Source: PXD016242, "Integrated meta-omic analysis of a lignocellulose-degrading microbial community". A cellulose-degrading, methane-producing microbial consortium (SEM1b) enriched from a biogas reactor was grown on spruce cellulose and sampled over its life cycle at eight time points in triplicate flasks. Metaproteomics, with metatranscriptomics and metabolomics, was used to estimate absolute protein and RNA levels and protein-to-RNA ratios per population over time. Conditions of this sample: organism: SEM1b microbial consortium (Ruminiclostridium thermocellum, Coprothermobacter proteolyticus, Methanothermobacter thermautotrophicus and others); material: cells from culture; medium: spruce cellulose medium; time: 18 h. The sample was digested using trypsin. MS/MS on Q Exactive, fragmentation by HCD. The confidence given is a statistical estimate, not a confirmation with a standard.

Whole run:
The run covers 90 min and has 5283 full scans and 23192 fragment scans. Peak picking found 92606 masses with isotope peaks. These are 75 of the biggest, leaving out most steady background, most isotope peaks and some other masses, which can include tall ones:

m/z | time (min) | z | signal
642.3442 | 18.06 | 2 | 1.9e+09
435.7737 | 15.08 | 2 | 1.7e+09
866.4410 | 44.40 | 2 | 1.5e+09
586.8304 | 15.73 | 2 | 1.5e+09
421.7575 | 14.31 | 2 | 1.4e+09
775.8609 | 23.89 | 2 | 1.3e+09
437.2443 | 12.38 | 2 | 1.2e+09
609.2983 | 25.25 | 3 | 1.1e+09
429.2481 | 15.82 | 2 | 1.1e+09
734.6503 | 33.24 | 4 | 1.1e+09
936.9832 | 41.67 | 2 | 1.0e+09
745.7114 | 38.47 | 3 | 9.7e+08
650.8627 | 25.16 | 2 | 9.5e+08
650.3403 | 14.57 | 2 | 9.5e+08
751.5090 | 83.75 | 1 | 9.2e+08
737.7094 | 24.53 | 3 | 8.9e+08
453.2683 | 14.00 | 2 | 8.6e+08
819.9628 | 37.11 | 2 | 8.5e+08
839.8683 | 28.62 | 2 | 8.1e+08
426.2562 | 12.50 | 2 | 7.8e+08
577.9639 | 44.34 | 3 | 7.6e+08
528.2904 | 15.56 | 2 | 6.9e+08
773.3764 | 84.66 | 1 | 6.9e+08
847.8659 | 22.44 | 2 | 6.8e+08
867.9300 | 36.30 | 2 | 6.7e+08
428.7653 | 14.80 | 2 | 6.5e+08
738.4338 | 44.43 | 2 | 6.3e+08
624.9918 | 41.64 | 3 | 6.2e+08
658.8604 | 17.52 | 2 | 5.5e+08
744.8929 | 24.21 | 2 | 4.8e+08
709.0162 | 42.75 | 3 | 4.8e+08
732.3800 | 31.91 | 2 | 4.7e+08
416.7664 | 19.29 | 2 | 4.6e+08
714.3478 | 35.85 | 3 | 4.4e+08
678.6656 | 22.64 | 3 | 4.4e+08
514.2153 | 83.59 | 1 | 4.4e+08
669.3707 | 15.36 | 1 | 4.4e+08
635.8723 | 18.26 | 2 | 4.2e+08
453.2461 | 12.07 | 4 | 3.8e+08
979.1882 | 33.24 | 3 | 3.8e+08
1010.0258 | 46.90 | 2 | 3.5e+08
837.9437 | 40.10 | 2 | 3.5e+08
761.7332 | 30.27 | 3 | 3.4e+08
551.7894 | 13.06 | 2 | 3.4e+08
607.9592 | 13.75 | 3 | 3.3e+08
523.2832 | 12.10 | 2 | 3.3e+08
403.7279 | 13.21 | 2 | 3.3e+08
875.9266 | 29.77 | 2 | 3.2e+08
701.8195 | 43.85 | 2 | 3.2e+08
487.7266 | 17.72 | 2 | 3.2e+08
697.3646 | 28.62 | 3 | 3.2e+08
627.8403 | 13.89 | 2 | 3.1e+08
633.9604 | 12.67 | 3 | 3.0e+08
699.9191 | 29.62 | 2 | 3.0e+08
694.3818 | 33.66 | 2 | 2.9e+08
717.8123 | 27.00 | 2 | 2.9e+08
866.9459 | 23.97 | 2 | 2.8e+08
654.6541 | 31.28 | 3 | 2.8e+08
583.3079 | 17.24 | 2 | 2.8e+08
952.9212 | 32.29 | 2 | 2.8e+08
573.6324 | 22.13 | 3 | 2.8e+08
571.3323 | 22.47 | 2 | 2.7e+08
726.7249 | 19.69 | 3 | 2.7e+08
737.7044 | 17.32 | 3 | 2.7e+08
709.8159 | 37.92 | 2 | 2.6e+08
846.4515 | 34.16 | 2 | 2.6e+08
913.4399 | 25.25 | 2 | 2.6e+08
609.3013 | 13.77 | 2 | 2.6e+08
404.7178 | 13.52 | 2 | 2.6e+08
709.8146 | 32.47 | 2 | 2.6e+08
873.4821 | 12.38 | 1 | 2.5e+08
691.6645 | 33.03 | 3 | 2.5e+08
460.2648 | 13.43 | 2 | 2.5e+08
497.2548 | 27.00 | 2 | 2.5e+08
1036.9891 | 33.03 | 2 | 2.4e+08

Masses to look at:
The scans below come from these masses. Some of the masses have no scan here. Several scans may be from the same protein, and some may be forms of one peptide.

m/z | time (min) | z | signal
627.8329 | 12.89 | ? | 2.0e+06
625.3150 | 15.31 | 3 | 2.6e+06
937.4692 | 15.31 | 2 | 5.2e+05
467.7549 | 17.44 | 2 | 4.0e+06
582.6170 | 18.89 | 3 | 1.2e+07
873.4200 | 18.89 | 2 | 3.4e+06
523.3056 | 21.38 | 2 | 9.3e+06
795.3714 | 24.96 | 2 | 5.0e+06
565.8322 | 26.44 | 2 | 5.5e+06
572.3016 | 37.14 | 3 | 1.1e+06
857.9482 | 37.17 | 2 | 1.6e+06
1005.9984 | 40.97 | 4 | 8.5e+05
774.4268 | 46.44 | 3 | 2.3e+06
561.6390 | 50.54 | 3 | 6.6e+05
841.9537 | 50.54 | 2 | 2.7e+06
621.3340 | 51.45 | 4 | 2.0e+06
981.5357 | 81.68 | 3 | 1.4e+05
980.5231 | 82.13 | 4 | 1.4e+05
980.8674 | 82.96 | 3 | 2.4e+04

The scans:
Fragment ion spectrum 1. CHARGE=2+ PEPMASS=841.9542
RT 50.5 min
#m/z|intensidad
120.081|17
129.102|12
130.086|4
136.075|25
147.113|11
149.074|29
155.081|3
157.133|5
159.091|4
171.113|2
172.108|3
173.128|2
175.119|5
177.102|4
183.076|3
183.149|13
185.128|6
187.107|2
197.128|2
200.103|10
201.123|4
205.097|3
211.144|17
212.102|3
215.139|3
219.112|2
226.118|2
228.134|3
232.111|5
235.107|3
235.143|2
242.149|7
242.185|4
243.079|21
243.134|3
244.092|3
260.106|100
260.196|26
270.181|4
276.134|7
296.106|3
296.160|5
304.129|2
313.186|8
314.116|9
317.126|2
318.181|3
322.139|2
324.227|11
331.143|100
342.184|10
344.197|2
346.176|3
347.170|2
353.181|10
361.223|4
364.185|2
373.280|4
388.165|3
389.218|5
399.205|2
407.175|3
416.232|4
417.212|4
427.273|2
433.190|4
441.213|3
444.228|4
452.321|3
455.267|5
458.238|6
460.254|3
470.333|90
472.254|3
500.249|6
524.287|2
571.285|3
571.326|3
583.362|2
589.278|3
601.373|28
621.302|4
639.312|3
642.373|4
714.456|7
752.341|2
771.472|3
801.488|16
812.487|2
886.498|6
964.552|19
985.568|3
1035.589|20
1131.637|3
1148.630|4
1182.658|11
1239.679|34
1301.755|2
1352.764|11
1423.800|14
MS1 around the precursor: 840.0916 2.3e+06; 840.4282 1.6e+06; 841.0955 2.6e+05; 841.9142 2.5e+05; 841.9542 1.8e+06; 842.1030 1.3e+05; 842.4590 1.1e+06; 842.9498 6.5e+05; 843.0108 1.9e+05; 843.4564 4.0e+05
Best match: MQALGFAYSIMPILK
Assignment confidence: 99%
Source protein: PTS system fructose/mannose-specific IIC component (COPRO5265_1497, B5Y675, Coprothermobacter proteolyticus)
Fragment annotation: 120.081 Imm-F, 129.102 y1-18, 130.086 y1-17, 136.075 Imm-Y, 147.113 y1, 157.133 internal-AL-28, 171.113 internal-LG, 172.108 internal-QA-28, 173.128 internal-SI-28, 177.102 internal-GF-28, 183.149 internal-PI-28, 185.128 internal-AL, 200.103 internal-QA, 201.123 internal-SI, 205.097 internal-GF, 211.144 internal-PI, 219.112 internal-FA, 232.111 a2, 235.107 internal-AY, 242.149 internal-ALG, 242.185 y2-18, 243.079 b2-17, 260.106 b2, 260.196 y2, 276.134 internal-GFA, 304.129 internal-AYS-18, 313.186 internal-QAL, 314.116 b3-17, 318.181 internal-LGF, 322.139 internal-AYS, 324.227 internal-PIL, 331.143 b3, 342.184 internal-IMP, 346.176 internal-YSI-18, 364.185 internal-YSI, 373.280 y3, 389.218 internal-ALGF, 416.232 a4, 444.228 b4, 452.321 y4-18, 455.267 internal-IMPI, 470.333 y4, 601.373 y5, 714.456 y6, 801.488 y7, 964.552 y8, 1035.589 y9, 1182.658 y10, 1239.679 y11, 1352.764 y12, 1423.800 y13
Likely interfering peptide: SGGEAAGTLLENYIYVDGIQNVIK, charge 3, m/z 842.11; its peaks: 771.472 y7, 886.498 y8, 985.568 y9, 1148.630 y10

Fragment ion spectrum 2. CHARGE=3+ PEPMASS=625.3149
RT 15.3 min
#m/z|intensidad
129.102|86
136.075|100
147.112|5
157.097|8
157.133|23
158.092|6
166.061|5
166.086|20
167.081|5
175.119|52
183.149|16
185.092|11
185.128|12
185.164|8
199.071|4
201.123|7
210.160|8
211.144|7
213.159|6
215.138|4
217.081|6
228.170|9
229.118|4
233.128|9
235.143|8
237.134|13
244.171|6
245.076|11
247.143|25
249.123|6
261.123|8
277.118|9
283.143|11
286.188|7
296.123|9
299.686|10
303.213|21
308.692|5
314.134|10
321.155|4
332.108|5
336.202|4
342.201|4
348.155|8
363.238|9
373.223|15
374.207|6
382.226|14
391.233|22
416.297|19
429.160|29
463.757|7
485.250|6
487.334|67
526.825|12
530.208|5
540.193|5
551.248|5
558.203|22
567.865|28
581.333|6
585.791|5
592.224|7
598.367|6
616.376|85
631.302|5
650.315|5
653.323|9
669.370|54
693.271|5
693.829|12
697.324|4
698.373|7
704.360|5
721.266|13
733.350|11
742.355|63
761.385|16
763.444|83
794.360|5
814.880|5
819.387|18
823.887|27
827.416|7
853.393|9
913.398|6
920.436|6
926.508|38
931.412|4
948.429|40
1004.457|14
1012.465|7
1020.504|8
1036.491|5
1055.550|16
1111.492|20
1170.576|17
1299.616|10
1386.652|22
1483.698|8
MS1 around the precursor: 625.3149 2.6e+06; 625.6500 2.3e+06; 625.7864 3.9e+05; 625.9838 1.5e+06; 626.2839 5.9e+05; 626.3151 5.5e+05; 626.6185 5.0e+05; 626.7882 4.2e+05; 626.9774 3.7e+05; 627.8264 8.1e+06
Best match: KVYPSEDEYFEAIKR
Assignment confidence: 99%
Source protein: PTS system fructose/mannose-specific IIC component (COPRO5265_1497, B5Y675, Coprothermobacter proteolyticus)
Fragment annotation: 136.075 Imm-Y, 157.097 internal-PS-28, 157.133 internal-AI-28, 158.092 y1-17, 167.081 internal-PS-18, 175.119 y1, 185.092 internal-PS, 185.128 internal-AI, 199.071 internal-SE-18, 210.160 b2-18, 211.144 b2-17, 217.081 internal-SE, 228.170 b2, 233.128 internal-YP-28, 244.171 y4^2, 245.076 internal-ED, 249.123 internal-FE-28, 261.123 internal-YP, 277.118 internal-FE, 286.188 y2-17, 296.123 internal-PSE-18, 299.686 y5-18^2, 303.213 y2, 308.692 y5^2, 314.134 internal-PSE, 332.108 internal-SED, 348.155 internal-YPS, 363.238 a3, 373.223 b3-18, 374.207 b3-17, 382.226 y6^2, 391.233 b3, 416.297 y3, 429.160 internal-PSED, 463.757 y7^2, 487.334 y4, 558.203 internal-PSEDE, 585.791 y9^2, 598.367 y5-18, 616.376 y5, 650.315 y10^2, 693.829 y11^2, 704.360 b6, 721.266 internal-PSEDEY, 733.350 y12-18^2, 742.355 y12^2, 763.444 y6, 814.880 y13-18^2, 819.387 b7, 823.887 y13^2, 920.436 a8, 926.508 y7, 948.429 b8, 1055.550 y8, 1111.492 b9, 1170.576 y9, 1299.616 y10, 1386.652 y11, 1483.698 y12

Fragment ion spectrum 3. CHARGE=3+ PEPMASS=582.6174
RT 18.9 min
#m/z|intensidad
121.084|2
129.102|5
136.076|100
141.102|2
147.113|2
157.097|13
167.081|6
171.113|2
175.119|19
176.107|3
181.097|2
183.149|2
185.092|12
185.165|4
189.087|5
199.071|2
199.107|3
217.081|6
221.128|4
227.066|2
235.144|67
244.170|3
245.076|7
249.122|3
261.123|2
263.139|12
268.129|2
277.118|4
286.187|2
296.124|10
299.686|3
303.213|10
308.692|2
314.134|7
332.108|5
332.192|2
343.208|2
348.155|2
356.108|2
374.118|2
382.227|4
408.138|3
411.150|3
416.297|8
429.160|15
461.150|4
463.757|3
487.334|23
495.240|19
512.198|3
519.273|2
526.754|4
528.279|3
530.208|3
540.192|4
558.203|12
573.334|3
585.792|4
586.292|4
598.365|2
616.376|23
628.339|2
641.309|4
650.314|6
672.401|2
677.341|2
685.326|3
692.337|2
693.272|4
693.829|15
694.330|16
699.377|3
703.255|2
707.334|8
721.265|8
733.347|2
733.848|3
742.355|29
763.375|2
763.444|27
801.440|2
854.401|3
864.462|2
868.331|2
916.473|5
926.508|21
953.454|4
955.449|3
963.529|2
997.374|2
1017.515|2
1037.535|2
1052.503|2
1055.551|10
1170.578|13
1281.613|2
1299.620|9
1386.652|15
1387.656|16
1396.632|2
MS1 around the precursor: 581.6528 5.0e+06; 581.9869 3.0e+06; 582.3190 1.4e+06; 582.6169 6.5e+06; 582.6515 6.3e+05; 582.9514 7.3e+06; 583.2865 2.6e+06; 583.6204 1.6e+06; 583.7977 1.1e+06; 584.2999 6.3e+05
Relative to scan 2, the neutral mass is about 128.09 Da lighter. Recurring here: that scan's y8, y9, y9^2, y10, y10^2, y11, y11^2 and y12^2. Moved by the same mass: scan 2's b3 to 263.139 (b2 here).
Best match: VYPSEDEYFEAIKR
Assignment confidence: 99%
Source protein: PTS system fructose/mannose-specific IIC component (COPRO5265_1497, B5Y675, Coprothermobacter proteolyticus)
Fragment annotation: 136.076 Imm-Y, 157.097 internal-PS-28, 167.081 internal-PS-18, 175.119 y1, 185.092 internal-PS, 189.087 internal-SE-28, 199.071 internal-SE-18, 217.081 internal-SE, 227.066 internal-ED-18, 235.144 a2, 244.170 y4^2, 245.076 internal-ED, 249.122 internal-FE-28, 261.123 internal-YP, 263.139 b2, 277.118 internal-FE, 286.187 y2-17, 296.124 internal-PSE-18, 299.686 y5-18^2, 303.213 y2, 308.692 y5^2, 314.134 internal-PSE, 332.108 internal-SED, 332.192 a3, 348.155 internal-YPS, 356.108 internal-EDE-18, 374.118 internal-EDE, 382.227 y6^2, 408.138 internal-DEY, 416.297 y3, 429.160 internal-PSED, 461.150 internal-SEDE, 463.757 y7^2, 487.334 y4, 495.240 y12^3, 519.273 y8-18^2, 528.279 y8^2, 558.203 internal-PSEDE, 585.792 y9^2, 586.292 y9^2+i, 598.365 y5-18, 616.376 y5, 641.309 y10-18^2, 650.314 y10^2, 693.829 y11^2, 694.330 y11^2+i, 721.265 internal-PSEDEY, 733.347 y12-18^2, 733.848 y12-17^2, 742.355 y12^2, 763.444 y6, 926.508 y7, 1037.535 y8-18, 1055.551 y8, 1170.578 y9, 1281.613 y10-18, 1299.620 y10, 1386.652 y11, 1387.656 y11+i

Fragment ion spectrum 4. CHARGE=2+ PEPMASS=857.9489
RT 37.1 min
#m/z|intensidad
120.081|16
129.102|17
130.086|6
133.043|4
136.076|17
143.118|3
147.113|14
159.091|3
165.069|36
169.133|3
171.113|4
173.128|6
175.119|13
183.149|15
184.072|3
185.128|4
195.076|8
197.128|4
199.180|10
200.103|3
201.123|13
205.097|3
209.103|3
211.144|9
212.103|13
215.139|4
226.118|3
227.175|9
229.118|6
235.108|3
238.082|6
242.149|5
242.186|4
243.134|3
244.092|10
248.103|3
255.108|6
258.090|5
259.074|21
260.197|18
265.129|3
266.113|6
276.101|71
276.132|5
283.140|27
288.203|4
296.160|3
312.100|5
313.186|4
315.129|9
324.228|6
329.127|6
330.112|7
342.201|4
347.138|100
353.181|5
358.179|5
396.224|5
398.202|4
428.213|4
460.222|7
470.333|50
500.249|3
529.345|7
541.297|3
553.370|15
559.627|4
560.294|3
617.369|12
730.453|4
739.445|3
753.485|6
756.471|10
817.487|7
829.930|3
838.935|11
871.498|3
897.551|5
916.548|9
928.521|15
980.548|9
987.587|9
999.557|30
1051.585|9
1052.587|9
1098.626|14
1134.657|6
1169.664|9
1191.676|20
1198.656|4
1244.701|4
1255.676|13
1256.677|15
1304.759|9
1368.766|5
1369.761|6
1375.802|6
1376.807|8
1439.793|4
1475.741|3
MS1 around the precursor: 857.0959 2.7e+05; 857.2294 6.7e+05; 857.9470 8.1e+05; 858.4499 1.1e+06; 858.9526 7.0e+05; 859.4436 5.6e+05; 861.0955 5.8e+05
Relative to scan 1, the neutral mass is about 31.99 Da heavier. Recurring here: scan 1's y1, y2 and y4.
Best match: M(+15.99)QALGFAYSIM(+15.99)PILK
Assignment confidence: 99%
Source protein: PTS system fructose/mannose-specific IIC component (COPRO5265_1497, B5Y675, Coprothermobacter proteolyticus)
Fragment annotation: 120.081 Imm-F, 129.102 y1-18, 130.086 y1-17, 136.076 Imm-Y, 143.118 internal-LG-28, 147.113 y1, 171.113 internal-LG, 173.128 internal-SI-28, 183.149 internal-PI-28, 185.128 internal-AL, 199.180 internal-IL-28, 200.103 internal-QA, 201.123 internal-SI, 205.097 internal-GF, 211.144 internal-PI, 212.103 b2-64, 227.175 internal-IL, 235.108 internal-AY, 242.149 internal-ALG, 242.186 y2-18, 248.103 a2, 258.090 b2-18, 259.074 b2-17, 260.197 y2, 276.101 b2, 276.132 internal-GFA, 283.140 b3-64, 313.186 internal-QAL, 324.228 internal-PIL, 329.127 b3-18, 330.112 b3-17, 347.138 b3, 358.179 internal-IM(+15.99)P, 396.224 b4-64, 460.222 b4, 470.333 y4, 553.370 y5-64, 617.369 y5, 730.453 y6, 753.485 y7-64, 817.487 y7, 916.548 y8-64, 980.548 y8, 987.587 y9-64, 1051.585 y9, 1052.587 y9+i, 1134.657 y10-64, 1191.676 y11-64, 1198.656 y10, 1255.676 y11, 1256.677 y11+i, 1304.759 y12-64, 1368.766 y12, 1369.761 y12+i, 1375.802 y13-64, 1376.807 y13-64+i, 1439.793 y13

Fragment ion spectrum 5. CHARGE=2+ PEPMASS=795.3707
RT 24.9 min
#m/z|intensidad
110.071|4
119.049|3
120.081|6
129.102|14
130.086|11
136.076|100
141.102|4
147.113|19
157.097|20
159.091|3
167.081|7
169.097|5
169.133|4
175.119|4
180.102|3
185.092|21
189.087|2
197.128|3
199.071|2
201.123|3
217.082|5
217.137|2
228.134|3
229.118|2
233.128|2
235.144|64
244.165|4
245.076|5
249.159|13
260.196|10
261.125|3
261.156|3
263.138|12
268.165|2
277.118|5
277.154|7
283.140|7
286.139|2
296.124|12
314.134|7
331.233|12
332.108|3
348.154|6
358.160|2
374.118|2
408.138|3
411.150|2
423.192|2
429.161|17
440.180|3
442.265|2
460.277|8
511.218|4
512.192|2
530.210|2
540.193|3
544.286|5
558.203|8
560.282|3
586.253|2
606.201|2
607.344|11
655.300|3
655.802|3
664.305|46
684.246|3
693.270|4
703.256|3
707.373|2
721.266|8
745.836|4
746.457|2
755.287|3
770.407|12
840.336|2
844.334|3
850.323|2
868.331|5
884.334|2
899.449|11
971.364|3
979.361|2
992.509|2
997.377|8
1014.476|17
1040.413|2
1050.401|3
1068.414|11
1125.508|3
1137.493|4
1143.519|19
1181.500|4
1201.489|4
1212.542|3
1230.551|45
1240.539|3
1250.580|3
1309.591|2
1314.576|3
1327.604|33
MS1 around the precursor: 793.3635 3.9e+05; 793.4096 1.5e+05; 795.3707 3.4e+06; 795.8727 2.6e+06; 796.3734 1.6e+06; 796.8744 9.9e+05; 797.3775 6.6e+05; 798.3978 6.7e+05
Relative to scan 3, this peptide measures about 156.10 Da lighter. Shared peaks include that scan's b2. Shifted by that mass: scan 3's y2 to 147.113 (y1 here), y3 to 260.196 (y2 here), y4 to 331.233 (y3 here), y5 to 460.277 (y4 here), y6 to 607.344 (y5 here).
Best match: VYPSEDEYFEAIK
Assignment confidence: 99%
Source protein: PTS system fructose/mannose-specific IIC component (COPRO5265_1497, B5Y675, Coprothermobacter proteolyticus)
Fragment annotation: 120.081 Imm-F, 129.102 y1-18, 130.086 y1-17, 136.076 Imm-Y, 147.113 y1, 157.097 internal-PS-28, 167.081 internal-PS-18, 185.092 internal-PS, 189.087 internal-SE-28, 199.071 internal-SE-18, 217.082 internal-SE, 233.128 internal-YP-28, 235.144 a2, 245.076 internal-ED, 260.196 y2, 261.125 internal-YP, 263.138 b2, 277.118 internal-FE, 296.124 internal-PSE-18, 314.134 internal-PSE, 331.233 y3, 332.108 internal-SED, 348.154 internal-YPS, 374.118 internal-EDE, 408.138 internal-DEY, 429.161 internal-PSED, 440.180 internal-EYF, 442.265 y4-18, 460.277 y4, 511.218 internal-YFEA, 558.203 internal-PSEDE, 607.344 y5, 655.300 y11-18^2, 655.802 y11-18^2+i, 664.305 y11^2, 721.266 internal-PSEDEY, 745.836 y12^2, 770.407 y6, 899.449 y7, 1014.476 y8, 1125.508 y9-18, 1143.519 y9, 1212.542 y10-18, 1230.551 y10, 1309.591 y11-18, 1327.604 y11

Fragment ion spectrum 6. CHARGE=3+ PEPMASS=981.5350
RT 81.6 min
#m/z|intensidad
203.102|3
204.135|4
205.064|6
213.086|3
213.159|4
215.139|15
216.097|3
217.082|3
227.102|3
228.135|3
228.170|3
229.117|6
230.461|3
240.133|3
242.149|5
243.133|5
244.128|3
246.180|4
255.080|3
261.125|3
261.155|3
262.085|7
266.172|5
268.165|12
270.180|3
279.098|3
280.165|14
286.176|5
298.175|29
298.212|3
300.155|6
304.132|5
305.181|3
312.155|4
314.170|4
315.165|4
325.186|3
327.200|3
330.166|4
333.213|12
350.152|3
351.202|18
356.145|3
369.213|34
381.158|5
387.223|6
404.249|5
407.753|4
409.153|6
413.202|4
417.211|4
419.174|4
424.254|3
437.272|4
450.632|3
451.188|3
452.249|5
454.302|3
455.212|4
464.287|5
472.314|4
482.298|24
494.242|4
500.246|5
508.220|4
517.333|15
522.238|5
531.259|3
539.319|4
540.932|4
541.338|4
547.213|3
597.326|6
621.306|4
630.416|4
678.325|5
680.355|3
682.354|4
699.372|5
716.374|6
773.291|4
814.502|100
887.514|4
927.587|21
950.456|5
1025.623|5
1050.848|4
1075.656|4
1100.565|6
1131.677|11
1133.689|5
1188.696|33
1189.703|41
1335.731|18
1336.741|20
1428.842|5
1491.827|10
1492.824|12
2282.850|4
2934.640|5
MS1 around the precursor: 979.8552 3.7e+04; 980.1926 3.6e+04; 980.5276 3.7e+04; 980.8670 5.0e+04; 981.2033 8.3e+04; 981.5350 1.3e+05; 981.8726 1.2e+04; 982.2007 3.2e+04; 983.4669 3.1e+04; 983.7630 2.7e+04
Best match: ALTTITDLASMFALGVM(+15.99)GGFIPSILASVK as its M+2 isotope
Assignment confidence: 99%
Source protein: PTS system fructose/mannose-specific IIC component (COPRO5265_1497, B5Y675, Coprothermobacter proteolyticus)
Fragment annotation: 203.102 internal-TT, 205.064 internal-M(+15.99)G, 215.139 internal-LT, 217.082 internal-TD, 228.170 y2-18, 229.117 internal-DL, 242.149 internal-ALG, 246.180 y2, 262.085 internal-M(+15.99)GG, 268.165 b3-18, 270.180 internal-LGV, 280.165 internal-IPS-18, 286.176 b3, 298.175 internal-IPS, 298.212 internal-ILA, 300.155 internal-DLA, 304.132 internal-GVM(+15.99), 312.155 internal-ITD-18, 330.166 internal-ITD, 333.213 y3, 350.152 internal-MFA, 369.213 b4-18, 387.223 b4, 404.249 y4, 407.753 y8^2, 409.153 internal-M(+15.99)GGF, 482.298 b5-18, 517.333 y5, 630.416 y6, 716.374 b7, 814.502 y8, 927.587 y9, 1100.565 b11-18, 1131.677 y11, 1188.696 y12, 1189.703 y12+i, 1335.731 y13, 1336.741 y13+i, 1491.827 y15, 1492.824 y15+i

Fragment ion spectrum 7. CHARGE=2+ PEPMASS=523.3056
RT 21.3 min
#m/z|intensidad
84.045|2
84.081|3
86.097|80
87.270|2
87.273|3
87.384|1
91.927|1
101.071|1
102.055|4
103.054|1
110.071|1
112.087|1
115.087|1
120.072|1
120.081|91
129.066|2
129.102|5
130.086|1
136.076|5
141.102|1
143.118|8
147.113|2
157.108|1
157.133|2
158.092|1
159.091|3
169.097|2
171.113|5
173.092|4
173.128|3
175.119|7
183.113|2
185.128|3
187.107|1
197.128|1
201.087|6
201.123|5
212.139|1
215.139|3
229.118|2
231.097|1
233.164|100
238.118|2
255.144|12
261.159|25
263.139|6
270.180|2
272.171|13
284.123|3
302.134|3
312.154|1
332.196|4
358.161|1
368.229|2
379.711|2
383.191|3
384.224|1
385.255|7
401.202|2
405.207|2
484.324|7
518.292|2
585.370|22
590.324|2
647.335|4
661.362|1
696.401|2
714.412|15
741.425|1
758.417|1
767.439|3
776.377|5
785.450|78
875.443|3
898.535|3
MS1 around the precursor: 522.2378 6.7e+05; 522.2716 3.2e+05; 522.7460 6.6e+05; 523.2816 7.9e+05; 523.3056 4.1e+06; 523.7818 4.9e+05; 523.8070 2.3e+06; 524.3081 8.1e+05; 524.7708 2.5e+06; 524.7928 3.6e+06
Best match: FIAETVLPR
Assignment confidence: 99%
Source protein: Uroporphyrinogen decarboxylase (URO-D) domain-containing protein (TEPIRE1_0323, F4LTG1, Tepidanaerobacter acetatoxydans)
Fragment annotation: 84.045 Imm-E-18, 86.097 Imm-L/I, 102.055 Imm-E, 112.087 Imm-R-17, 120.081 Imm-F, 157.108 y1-18, 157.133 internal-IA-28, 158.092 y1-17, 173.092 internal-AE-28, 173.128 internal-TV-28, 175.119 y1, 183.113 internal-TV-18, 185.128 internal-IA, 201.087 internal-AE, 201.123 internal-TV, 231.097 internal-ET, 233.164 a2, 255.144 y2-17, 261.159 b2, 272.171 y2, 284.123 internal-AET-18, 302.134 internal-AET, 332.196 b3, 368.229 y3-17, 384.224 y7-18^2, 385.255 y3, 401.202 internal-AETV, 484.324 y4, 585.370 y5, 696.401 y6-18, 714.412 y6, 767.439 y7-18, 785.450 y7, 898.535 y8

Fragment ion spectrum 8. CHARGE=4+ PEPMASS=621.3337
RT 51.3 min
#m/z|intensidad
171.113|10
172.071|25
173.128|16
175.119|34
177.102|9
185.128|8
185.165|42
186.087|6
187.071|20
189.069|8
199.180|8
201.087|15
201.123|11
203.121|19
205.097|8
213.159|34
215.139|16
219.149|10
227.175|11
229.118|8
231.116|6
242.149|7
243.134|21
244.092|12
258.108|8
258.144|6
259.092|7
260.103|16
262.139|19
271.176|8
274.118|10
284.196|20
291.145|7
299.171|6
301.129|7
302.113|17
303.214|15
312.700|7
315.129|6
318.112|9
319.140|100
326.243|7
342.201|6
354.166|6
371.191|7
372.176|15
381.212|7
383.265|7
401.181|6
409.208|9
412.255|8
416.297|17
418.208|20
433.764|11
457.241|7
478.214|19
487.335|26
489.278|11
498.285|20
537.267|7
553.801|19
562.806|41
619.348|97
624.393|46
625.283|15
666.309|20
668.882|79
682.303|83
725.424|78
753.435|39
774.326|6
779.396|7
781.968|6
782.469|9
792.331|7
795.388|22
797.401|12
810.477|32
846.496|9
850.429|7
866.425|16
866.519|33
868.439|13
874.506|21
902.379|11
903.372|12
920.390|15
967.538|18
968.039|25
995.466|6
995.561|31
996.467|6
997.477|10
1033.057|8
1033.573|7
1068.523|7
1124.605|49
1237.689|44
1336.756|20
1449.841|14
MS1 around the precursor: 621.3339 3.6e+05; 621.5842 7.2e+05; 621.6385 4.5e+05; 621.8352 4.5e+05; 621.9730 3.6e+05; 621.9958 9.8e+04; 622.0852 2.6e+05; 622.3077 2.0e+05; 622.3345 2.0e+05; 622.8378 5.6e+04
Best match: NGFVMGEGAGILVLEELEHALKR
Assignment confidence: 75%
Fragment annotation: 171.113 internal-GI, 172.071 b2, 175.119 y1, 177.102 internal-GF-28, 185.128 internal-AL, 185.165 internal-LV-28, 186.087 internal-GAG, 187.071 internal-GE, 189.069 internal-MG, 199.180 internal-IL-28, 203.121 internal-VM-28, 205.097 internal-GF, 213.159 internal-LV, 215.139 internal-LE-28, 227.175 internal-IL, 231.116 internal-VM, 242.149 internal-AGI, 243.134 internal-LE, 244.092 internal-GEG, 258.108 internal-EGA, 259.092 internal-EE, 284.196 internal-GIL, 291.145 a3, 299.171 internal-GAGI, 301.129 b3-18, 302.113 b3-17, 303.214 y2, 312.700 y5^2, 315.129 internal-GEGA, 318.112 internal-MGE, 319.140 b3, 326.243 internal-ILV, 342.201 internal-VLE, 354.166 internal-LEE-18, 372.176 internal-LEE, 383.265 internal-GILV, 401.181 b4-17, 416.297 y3, 418.208 b4, 433.764 y7^2, 487.335 y4, 489.278 y8-18^2, 498.285 y8^2, 553.801 y9-18^2, 562.806 y9^2, 619.348 y10^2, 624.393 y5, 668.882 y11^2, 725.424 y12^2, 753.435 y6, 774.326 b8-18, 781.968 y13^2, 782.469 y13^2+i, 792.331 b8, 810.477 y14^2, 866.519 y7, 874.506 y16^2, 902.379 b10-18, 903.372 b10-17, 920.390 b10, 967.538 y18^2, 968.039 y18^2+i, 995.561 y8, 1033.057 y19^2, 1124.605 y9, 1237.689 y10, 1336.756 y11, 1449.841 y12

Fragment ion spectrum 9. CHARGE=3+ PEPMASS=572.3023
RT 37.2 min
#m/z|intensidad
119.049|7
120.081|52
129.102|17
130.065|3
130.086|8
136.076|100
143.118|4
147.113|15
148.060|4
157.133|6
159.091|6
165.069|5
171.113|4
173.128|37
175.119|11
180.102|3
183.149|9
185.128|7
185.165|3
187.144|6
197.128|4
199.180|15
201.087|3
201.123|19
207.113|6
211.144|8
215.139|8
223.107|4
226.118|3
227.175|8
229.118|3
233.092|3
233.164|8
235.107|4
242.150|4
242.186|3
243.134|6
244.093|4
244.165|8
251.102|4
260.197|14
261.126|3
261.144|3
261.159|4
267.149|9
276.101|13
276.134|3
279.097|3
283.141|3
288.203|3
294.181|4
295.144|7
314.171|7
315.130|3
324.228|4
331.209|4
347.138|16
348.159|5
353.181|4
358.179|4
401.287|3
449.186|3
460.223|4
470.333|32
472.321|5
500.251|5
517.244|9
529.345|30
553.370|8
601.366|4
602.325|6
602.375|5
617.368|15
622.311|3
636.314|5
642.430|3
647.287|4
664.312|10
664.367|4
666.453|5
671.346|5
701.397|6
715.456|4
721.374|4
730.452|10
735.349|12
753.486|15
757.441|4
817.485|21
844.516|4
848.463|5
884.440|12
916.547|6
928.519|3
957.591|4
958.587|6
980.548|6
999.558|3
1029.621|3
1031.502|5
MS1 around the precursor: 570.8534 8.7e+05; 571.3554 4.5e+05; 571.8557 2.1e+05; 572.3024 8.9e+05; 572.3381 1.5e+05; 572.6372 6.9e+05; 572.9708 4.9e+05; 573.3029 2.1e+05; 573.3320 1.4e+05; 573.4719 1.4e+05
Same neutral mass as scan 4, at another charge and at about the same time. The peaks in common include that scan's b4, y1, y2, y4, y5, y6, y7 and y8.
Best match: M(+15.99)QALGFAYSIM(+15.99)PILK
Assignment confidence: 99%
Source protein: PTS system fructose/mannose-specific IIC component (COPRO5265_1497, B5Y675, Coprothermobacter proteolyticus)
Fragment annotation: 120.081 Imm-F, 129.102 y1-18, 130.086 y1-17, 136.076 Imm-Y, 143.118 internal-LG-28, 147.113 y1, 157.133 internal-AL-28, 171.113 internal-LG, 173.128 internal-SI-28, 183.149 internal-PI-28, 185.128 internal-AL, 187.144 y3^2, 199.180 internal-IL-28, 201.123 internal-SI, 207.113 internal-AY-28, 211.144 internal-PI, 223.107 internal-YS-28, 227.175 internal-IL, 233.092 internal-YS-18, 235.107 internal-AY, 242.150 internal-ALG, 242.186 y2-18, 251.102 internal-YS, 260.197 y2, 261.126 internal-IM(+15.99), 276.101 b2, 276.134 internal-GFA, 283.141 b3-64, 324.228 internal-PIL, 347.138 b3, 348.159 internal-SIM(+15.99), 358.179 internal-IM(+15.99)P, 460.223 b4, 470.333 y4, 517.244 b5, 553.370 y5-64, 617.368 y5, 636.314 a6, 647.287 b6-17, 664.312 b6, 666.453 y6-64, 671.346 b7-64, 730.452 y6, 735.349 b7, 753.486 y7-64, 817.485 y7, 916.547 y8-64, 980.548 y8

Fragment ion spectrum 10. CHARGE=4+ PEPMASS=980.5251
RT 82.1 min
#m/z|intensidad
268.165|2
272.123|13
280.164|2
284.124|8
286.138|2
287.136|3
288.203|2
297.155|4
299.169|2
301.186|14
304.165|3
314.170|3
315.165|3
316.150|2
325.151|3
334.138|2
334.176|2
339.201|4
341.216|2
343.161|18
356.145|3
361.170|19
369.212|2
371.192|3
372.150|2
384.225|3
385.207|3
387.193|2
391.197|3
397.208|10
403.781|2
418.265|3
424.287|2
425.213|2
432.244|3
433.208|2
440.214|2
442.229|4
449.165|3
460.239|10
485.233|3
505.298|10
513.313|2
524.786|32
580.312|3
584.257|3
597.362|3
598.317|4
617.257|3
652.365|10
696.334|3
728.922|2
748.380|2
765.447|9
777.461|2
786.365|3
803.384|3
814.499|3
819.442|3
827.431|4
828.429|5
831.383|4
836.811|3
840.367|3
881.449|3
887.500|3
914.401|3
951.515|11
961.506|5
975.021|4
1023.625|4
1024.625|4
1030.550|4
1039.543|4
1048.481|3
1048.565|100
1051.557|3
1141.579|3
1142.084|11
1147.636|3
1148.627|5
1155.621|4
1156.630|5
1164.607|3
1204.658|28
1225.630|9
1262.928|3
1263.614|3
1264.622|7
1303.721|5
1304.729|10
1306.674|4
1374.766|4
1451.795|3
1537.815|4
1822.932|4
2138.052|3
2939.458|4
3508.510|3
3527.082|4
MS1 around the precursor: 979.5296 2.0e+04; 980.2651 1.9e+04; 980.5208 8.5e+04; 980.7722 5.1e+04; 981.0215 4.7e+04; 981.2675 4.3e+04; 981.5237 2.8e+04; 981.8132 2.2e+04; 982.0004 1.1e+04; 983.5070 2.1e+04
Best match: none found

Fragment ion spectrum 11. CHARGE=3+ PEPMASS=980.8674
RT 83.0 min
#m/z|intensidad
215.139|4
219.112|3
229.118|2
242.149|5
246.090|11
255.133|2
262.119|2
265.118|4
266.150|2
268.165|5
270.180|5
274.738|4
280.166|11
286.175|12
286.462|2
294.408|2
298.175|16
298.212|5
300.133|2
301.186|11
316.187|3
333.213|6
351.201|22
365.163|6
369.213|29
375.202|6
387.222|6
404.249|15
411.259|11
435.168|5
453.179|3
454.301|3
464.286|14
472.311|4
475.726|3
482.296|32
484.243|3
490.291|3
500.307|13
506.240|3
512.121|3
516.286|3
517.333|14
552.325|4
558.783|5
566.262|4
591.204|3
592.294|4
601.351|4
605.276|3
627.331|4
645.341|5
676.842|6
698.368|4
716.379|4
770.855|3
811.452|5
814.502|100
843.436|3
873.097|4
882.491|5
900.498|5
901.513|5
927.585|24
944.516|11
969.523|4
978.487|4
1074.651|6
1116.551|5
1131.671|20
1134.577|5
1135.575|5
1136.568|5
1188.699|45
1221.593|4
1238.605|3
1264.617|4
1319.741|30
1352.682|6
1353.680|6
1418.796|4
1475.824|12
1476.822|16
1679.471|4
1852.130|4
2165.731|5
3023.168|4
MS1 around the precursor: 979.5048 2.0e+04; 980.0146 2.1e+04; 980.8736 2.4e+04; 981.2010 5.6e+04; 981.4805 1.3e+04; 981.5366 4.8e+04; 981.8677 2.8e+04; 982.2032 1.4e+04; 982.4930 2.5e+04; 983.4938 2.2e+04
Best match: ALTTITDLASM(+15.99)FALGVMGGFIPSILASVK
Assignment confidence: 99%
Source protein: PTS system fructose/mannose-specific IIC component (COPRO5265_1497, B5Y675, Coprothermobacter proteolyticus)
Fragment annotation: 215.139 internal-LT, 219.112 internal-FA, 229.118 internal-DL, 242.149 internal-ALG, 246.090 internal-MGG, 262.119 internal-GGF, 268.165 b3-18, 270.180 internal-LGV, 280.166 internal-IPS-18, 286.175 b3, 298.175 internal-IPS, 298.212 internal-ILA, 316.187 y3-17, 333.213 y3, 369.213 b4-18, 375.202 internal-GGFI, 387.222 b4, 404.249 y4, 411.259 internal-IPSI, 453.179 internal-ASM(+15.99)F, 472.311 a5, 482.296 b5-18, 500.307 b5, 517.333 y5, 601.351 b6, 698.368 b7-18, 716.379 b7, 811.452 b8-18, 814.502 y8, 882.491 b9-18, 900.498 b9, 927.585 y9, 969.523 b10-18, 1074.651 y10, 1116.551 b11-18, 1131.671 y11, 1134.577 b11, 1135.575 b11+i, 1188.699 y12, 1319.741 y13, 1352.682 b13, 1353.680 b13+i, 1418.796 y14, 1475.824 y15, 1476.822 y15+i

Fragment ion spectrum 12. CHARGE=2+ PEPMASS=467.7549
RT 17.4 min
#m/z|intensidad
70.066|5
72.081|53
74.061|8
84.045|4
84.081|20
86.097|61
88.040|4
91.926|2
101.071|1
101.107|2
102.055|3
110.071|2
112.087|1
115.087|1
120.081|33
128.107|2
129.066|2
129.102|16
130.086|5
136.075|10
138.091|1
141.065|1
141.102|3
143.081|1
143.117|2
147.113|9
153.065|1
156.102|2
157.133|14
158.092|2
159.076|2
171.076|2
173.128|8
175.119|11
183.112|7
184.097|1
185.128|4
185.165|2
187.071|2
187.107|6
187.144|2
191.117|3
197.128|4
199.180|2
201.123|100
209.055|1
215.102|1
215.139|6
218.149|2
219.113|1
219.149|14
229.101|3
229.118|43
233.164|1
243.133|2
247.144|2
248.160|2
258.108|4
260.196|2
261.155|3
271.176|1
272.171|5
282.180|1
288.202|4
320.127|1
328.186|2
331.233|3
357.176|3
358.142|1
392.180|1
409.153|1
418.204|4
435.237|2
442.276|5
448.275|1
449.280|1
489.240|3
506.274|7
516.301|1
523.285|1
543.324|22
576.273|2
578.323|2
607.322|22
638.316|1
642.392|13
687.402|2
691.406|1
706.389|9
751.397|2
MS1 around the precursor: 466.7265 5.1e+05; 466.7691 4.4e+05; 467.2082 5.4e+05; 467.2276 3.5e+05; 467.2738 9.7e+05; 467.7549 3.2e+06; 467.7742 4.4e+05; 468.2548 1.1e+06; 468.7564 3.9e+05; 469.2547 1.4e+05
Best match: DLVTAM(+15.99)LR
Assignment confidence: 99%
Source protein: PTS system fructose/mannose-specific IIC component (COPRO5265_1497, B5Y675, Coprothermobacter proteolyticus)
Fragment annotation: 72.081 Imm-V, 74.061 Imm-T, 86.097 Imm-L/I, 88.040 a1, 112.087 Imm-R-17, 158.092 y1-17, 175.119 y1, 201.123 a2, 229.118 b2, 271.176 y2-17, 288.202 y2, 320.127 internal-TAM(+15.99), 328.186 b3, 435.237 y3, 442.276 y4-64, 506.274 y4, 543.324 y5-64, 607.322 y5, 642.392 y6-64, 706.389 y6

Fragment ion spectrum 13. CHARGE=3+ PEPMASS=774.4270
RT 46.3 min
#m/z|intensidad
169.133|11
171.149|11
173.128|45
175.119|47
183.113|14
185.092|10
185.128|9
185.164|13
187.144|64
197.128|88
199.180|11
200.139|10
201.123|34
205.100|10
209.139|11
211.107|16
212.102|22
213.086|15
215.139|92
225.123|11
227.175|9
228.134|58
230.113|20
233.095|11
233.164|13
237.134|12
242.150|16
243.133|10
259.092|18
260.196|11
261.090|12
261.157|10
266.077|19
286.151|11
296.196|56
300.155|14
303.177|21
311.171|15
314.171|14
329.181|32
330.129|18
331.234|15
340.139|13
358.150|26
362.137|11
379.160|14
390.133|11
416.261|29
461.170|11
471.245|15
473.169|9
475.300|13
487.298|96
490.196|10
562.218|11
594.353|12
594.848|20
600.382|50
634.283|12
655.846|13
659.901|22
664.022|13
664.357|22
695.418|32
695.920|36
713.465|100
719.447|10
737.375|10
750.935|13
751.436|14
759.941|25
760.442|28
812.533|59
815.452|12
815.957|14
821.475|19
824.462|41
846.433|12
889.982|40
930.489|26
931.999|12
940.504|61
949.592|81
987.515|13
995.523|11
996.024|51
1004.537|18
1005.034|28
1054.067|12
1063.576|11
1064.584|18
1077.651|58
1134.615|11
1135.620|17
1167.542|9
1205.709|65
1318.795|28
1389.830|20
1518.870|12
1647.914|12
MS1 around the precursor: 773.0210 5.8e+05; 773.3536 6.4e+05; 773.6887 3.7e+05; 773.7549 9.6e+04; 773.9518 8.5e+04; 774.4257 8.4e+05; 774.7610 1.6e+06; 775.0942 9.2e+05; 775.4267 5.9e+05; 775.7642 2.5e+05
Best match: ITVQTMEEALQQHVLIALQR
Assignment confidence: 99%
Source protein: ATP-binding protein (HA285_03995, A0A7J4MVS1, Methanothermobacter thermautotrophicus)
Fragment annotation: 173.128 internal-TV-28, 175.119 y1, 183.113 internal-TV-18, 185.128 internal-AL, 187.144 a2, 197.128 b2-18, 199.180 internal-LI-28, 200.139 internal-VQ-28, 201.123 internal-TV, 205.100 internal-TM-28, 209.139 internal-HV-28, 212.102 internal-QT-18, 215.139 b2, 227.175 internal-LI, 228.134 internal-VQ, 230.113 internal-QT, 233.095 internal-TM, 237.134 internal-HV, 242.150 internal-LQ, 259.092 internal-EE, 261.090 internal-ME, 286.151 y2-17, 296.196 b3-18, 303.177 y2, 311.171 internal-TVQ-18, 314.171 internal-EAL, 329.181 internal-TVQ, 330.129 internal-EEA, 362.137 internal-TME, 390.133 internal-MEE, 416.261 y3, 461.170 internal-MEEA, 475.300 y8^2, 487.298 y4, 490.196 internal-QTME, 594.848 y10-17^2, 600.382 y5, 659.901 y11^2, 695.418 y12^2, 695.920 y12^2+i, 713.465 y6, 750.935 y13-18^2, 751.436 y13-18^2+i, 759.941 y13^2, 760.442 y13^2+i, 812.533 y7, 815.452 y14-18^2, 815.957 y14-18^2+i, 824.462 y14^2, 889.982 y15^2, 931.999 y16-17^2, 940.504 y16^2, 949.592 y8, 995.523 y17-18^2, 996.024 y17-17^2, 1004.537 y17^2, 1005.034 y17^2+i, 1054.067 y18^2, 1077.651 y9, 1205.709 y10, 1318.795 y11, 1389.830 y12, 1518.870 y13, 1647.914 y14

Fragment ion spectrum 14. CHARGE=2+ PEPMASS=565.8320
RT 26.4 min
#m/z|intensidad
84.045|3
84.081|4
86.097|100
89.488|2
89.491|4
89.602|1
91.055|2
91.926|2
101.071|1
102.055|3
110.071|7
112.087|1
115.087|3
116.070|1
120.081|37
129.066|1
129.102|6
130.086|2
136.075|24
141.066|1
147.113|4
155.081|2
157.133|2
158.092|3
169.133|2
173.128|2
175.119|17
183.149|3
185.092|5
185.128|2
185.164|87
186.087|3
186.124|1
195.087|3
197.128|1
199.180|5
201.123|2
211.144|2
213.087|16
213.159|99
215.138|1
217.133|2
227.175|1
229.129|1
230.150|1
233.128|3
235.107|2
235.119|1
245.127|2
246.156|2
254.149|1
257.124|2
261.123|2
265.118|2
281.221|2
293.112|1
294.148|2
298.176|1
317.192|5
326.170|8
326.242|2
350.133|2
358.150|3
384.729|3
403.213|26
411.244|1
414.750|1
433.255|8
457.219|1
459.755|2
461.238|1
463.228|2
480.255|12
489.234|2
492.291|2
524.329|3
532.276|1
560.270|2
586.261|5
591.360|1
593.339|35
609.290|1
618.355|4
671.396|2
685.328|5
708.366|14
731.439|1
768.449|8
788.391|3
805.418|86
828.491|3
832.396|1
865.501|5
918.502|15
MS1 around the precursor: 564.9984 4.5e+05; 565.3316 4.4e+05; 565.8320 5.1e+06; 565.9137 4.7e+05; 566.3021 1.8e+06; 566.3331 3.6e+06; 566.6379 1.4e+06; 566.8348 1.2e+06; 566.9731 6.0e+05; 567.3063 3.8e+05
Best match: VIIPDIYAAR
Assignment confidence: 99%
Source protein: UDP-N-acetylmuramate--L-alanine ligase (murC, A0A1H2XPT8, Tepidimicrobium xylanilyticum)
Fragment annotation: 86.097 Imm-L/I, 112.087 Imm-R-17, 136.075 Imm-Y, 158.092 y1-17, 175.119 y1, 183.149 internal-IP-28, 185.092 internal-PD-28, 185.164 a2, 199.180 internal-II-28, 211.144 internal-IP, 213.087 internal-PD, 213.159 b2, 227.175 internal-II, 229.129 y2-17, 235.107 internal-YA, 246.156 y2, 317.192 y3, 326.170 internal-IPD, 326.242 b3, 403.213 y7^2, 459.755 y8^2, 463.228 y4-17, 480.255 y4, 489.234 internal-PDIY, 560.270 internal-PDIYA, 593.339 y5, 708.366 y6, 788.391 y7-17, 805.418 y7, 918.502 y8
Likely interfering peptide: HGYVEVFPPFLVHR, charge 3, m/z 566.30; its peaks: 195.087 b2, 358.150 b3, 411.244 y3, 457.219 b4, 524.329 y4, 586.261 b5, 671.396 y5, 685.328 b6, 768.449 y6, 832.396 b7, 865.501 y7

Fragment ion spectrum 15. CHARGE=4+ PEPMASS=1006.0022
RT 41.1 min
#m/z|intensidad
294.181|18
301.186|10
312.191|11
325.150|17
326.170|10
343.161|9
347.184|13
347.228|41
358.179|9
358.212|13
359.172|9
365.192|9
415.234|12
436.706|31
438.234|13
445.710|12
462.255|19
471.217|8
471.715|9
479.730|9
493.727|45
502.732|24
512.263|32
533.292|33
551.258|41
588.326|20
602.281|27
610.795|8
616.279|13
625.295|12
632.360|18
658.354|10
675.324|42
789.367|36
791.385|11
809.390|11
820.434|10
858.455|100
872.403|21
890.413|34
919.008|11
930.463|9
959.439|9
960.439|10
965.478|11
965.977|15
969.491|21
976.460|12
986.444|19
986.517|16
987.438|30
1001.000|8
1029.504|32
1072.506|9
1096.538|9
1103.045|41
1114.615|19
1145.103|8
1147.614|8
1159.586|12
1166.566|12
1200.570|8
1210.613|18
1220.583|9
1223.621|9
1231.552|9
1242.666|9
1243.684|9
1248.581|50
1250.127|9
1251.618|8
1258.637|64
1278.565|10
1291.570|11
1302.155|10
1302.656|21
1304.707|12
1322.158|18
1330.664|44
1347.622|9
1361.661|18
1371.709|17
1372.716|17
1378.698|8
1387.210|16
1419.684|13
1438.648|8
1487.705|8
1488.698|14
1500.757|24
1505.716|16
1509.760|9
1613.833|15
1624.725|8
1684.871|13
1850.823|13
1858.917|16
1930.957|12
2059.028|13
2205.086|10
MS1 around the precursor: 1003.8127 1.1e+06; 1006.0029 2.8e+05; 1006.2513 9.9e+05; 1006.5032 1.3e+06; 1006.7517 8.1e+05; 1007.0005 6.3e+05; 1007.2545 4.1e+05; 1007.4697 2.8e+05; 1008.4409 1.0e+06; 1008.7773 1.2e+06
Best match: HLNFYNTNPFIGSPTIFGAAC(+71.04)ALEEQKQPEVADSIK
Assignment confidence: 90%
Source protein: PTS system fructose/mannose-specific IIC component (COPRO5265_1497, B5Y675, Coprothermobacter proteolyticus)
Fragment annotation: 294.181 internal-PTI-18, 312.191 internal-PTI, 326.170 internal-PEV, 343.161 internal-GSPT, 347.184 b3-18, 347.228 y3, 358.212 internal-PFI, 359.172 internal-NPF, 365.192 b3, 415.234 internal-PFIG, 436.706 b7-18^2, 445.710 b7^2, 462.255 y4, 493.727 b8-18^2, 502.732 b8^2, 512.263 b4, 533.292 y5, 551.258 b9^2, 616.279 b10-17^2, 632.360 y6, 675.324 b5, 789.367 b6, 858.455 y8, 872.403 b7-18, 890.413 b7, 965.478 y17^2, 965.977 y17^2+i, 969.491 y9-17, 986.444 b8-18, 986.517 y9, 987.438 b8-17, 1001.000 y18^2, 1029.504 y19^2, 1103.045 y20^2, 1114.615 y10, 1159.586 y21^2, 1220.583 a10, 1231.552 b10-17, 1242.666 y11, 1248.581 b10, 1250.127 y23-17^2, 1258.637 y23^2, 1302.155 y24^2, 1302.656 y24^2+i, 1322.158 y25-17^2, 1330.664 y25^2, 1361.661 b11, 1371.709 y12, 1372.716 y12+i, 1378.698 y26-17^2, 1387.210 y26^2, 1487.705 b13-18, 1488.698 b13-17, 1500.757 y13, 1505.716 b13, 1613.833 y14, 1684.871 y15, 1858.917 y16, 2205.086 y20

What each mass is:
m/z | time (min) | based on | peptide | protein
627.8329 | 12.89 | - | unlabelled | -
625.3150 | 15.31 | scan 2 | KVYPSEDEYFEAIKR | PTS system fructose/mannose-specific IIC component (B5Y675)
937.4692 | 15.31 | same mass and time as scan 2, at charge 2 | KVYPSEDEYFEAIKR | PTS system fructose/mannose-specific IIC component (B5Y675)
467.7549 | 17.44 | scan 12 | DLVTAM(+15.99)LR | PTS system fructose/mannose-specific IIC component (B5Y675)
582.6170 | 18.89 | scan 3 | VYPSEDEYFEAIKR | PTS system fructose/mannose-specific IIC component (B5Y675)
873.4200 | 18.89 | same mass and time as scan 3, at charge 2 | VYPSEDEYFEAIKR | PTS system fructose/mannose-specific IIC component (B5Y675)
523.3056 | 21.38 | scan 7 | FIAETVLPR | Uroporphyrinogen decarboxylase (URO-D) domain-containing protein (F4LTG1)
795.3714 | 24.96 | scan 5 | VYPSEDEYFEAIK | PTS system fructose/mannose-specific IIC component (B5Y675)
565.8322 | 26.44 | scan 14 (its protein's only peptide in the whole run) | VIIPDIYAAR | murC (rests on one peptide)
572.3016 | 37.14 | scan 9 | M(+15.99)QALGFAYSIM(+15.99)PILK | PTS system fructose/mannose-specific IIC component (B5Y675)
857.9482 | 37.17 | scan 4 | M(+15.99)QALGFAYSIM(+15.99)PILK | PTS system fructose/mannose-specific IIC component (B5Y675)
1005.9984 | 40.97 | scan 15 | HLNFYNTNPFIGSPTIFGAAC(+71.04)ALEEQKQPEVADSIK | PTS system fructose/mannose-specific IIC component (B5Y675)
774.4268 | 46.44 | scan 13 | ITVQTMEEALQQHVLIALQR | ATP-binding protein (A0A7J4MVS1)
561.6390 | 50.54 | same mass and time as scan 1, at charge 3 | MQALGFAYSIMPILK | PTS system fructose/mannose-specific IIC component (B5Y675)
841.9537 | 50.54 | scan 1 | MQALGFAYSIMPILK | PTS system fructose/mannose-specific IIC component (B5Y675)
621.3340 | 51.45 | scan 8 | NGFVMGEGAGILVLEELEHALKR (uncertain) | -
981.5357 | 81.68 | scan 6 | ALTTITDLASMFALGVM(+15.99)GGFIPSILASVK as its M+2 isotope | PTS system fructose/mannose-specific IIC component (B5Y675)
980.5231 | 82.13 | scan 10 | unlabelled | -
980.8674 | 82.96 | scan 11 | ALTTITDLASM(+15.99)FALGVMGGFIPSILASVK | PTS system fructose/mannose-specific IIC component (B5Y675)

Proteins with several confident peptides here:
- Scans 1, 2, 3, 4, 5, 6, 9, 11, 12 and 15: 7 peptides of PTS system fructose/mannose-specific IIC component (COPRO5265_1497, B5Y675, Coprothermobacter proteolyticus). These scans cover residues 281-288, 302-367 and 442-470 of its 544 residues.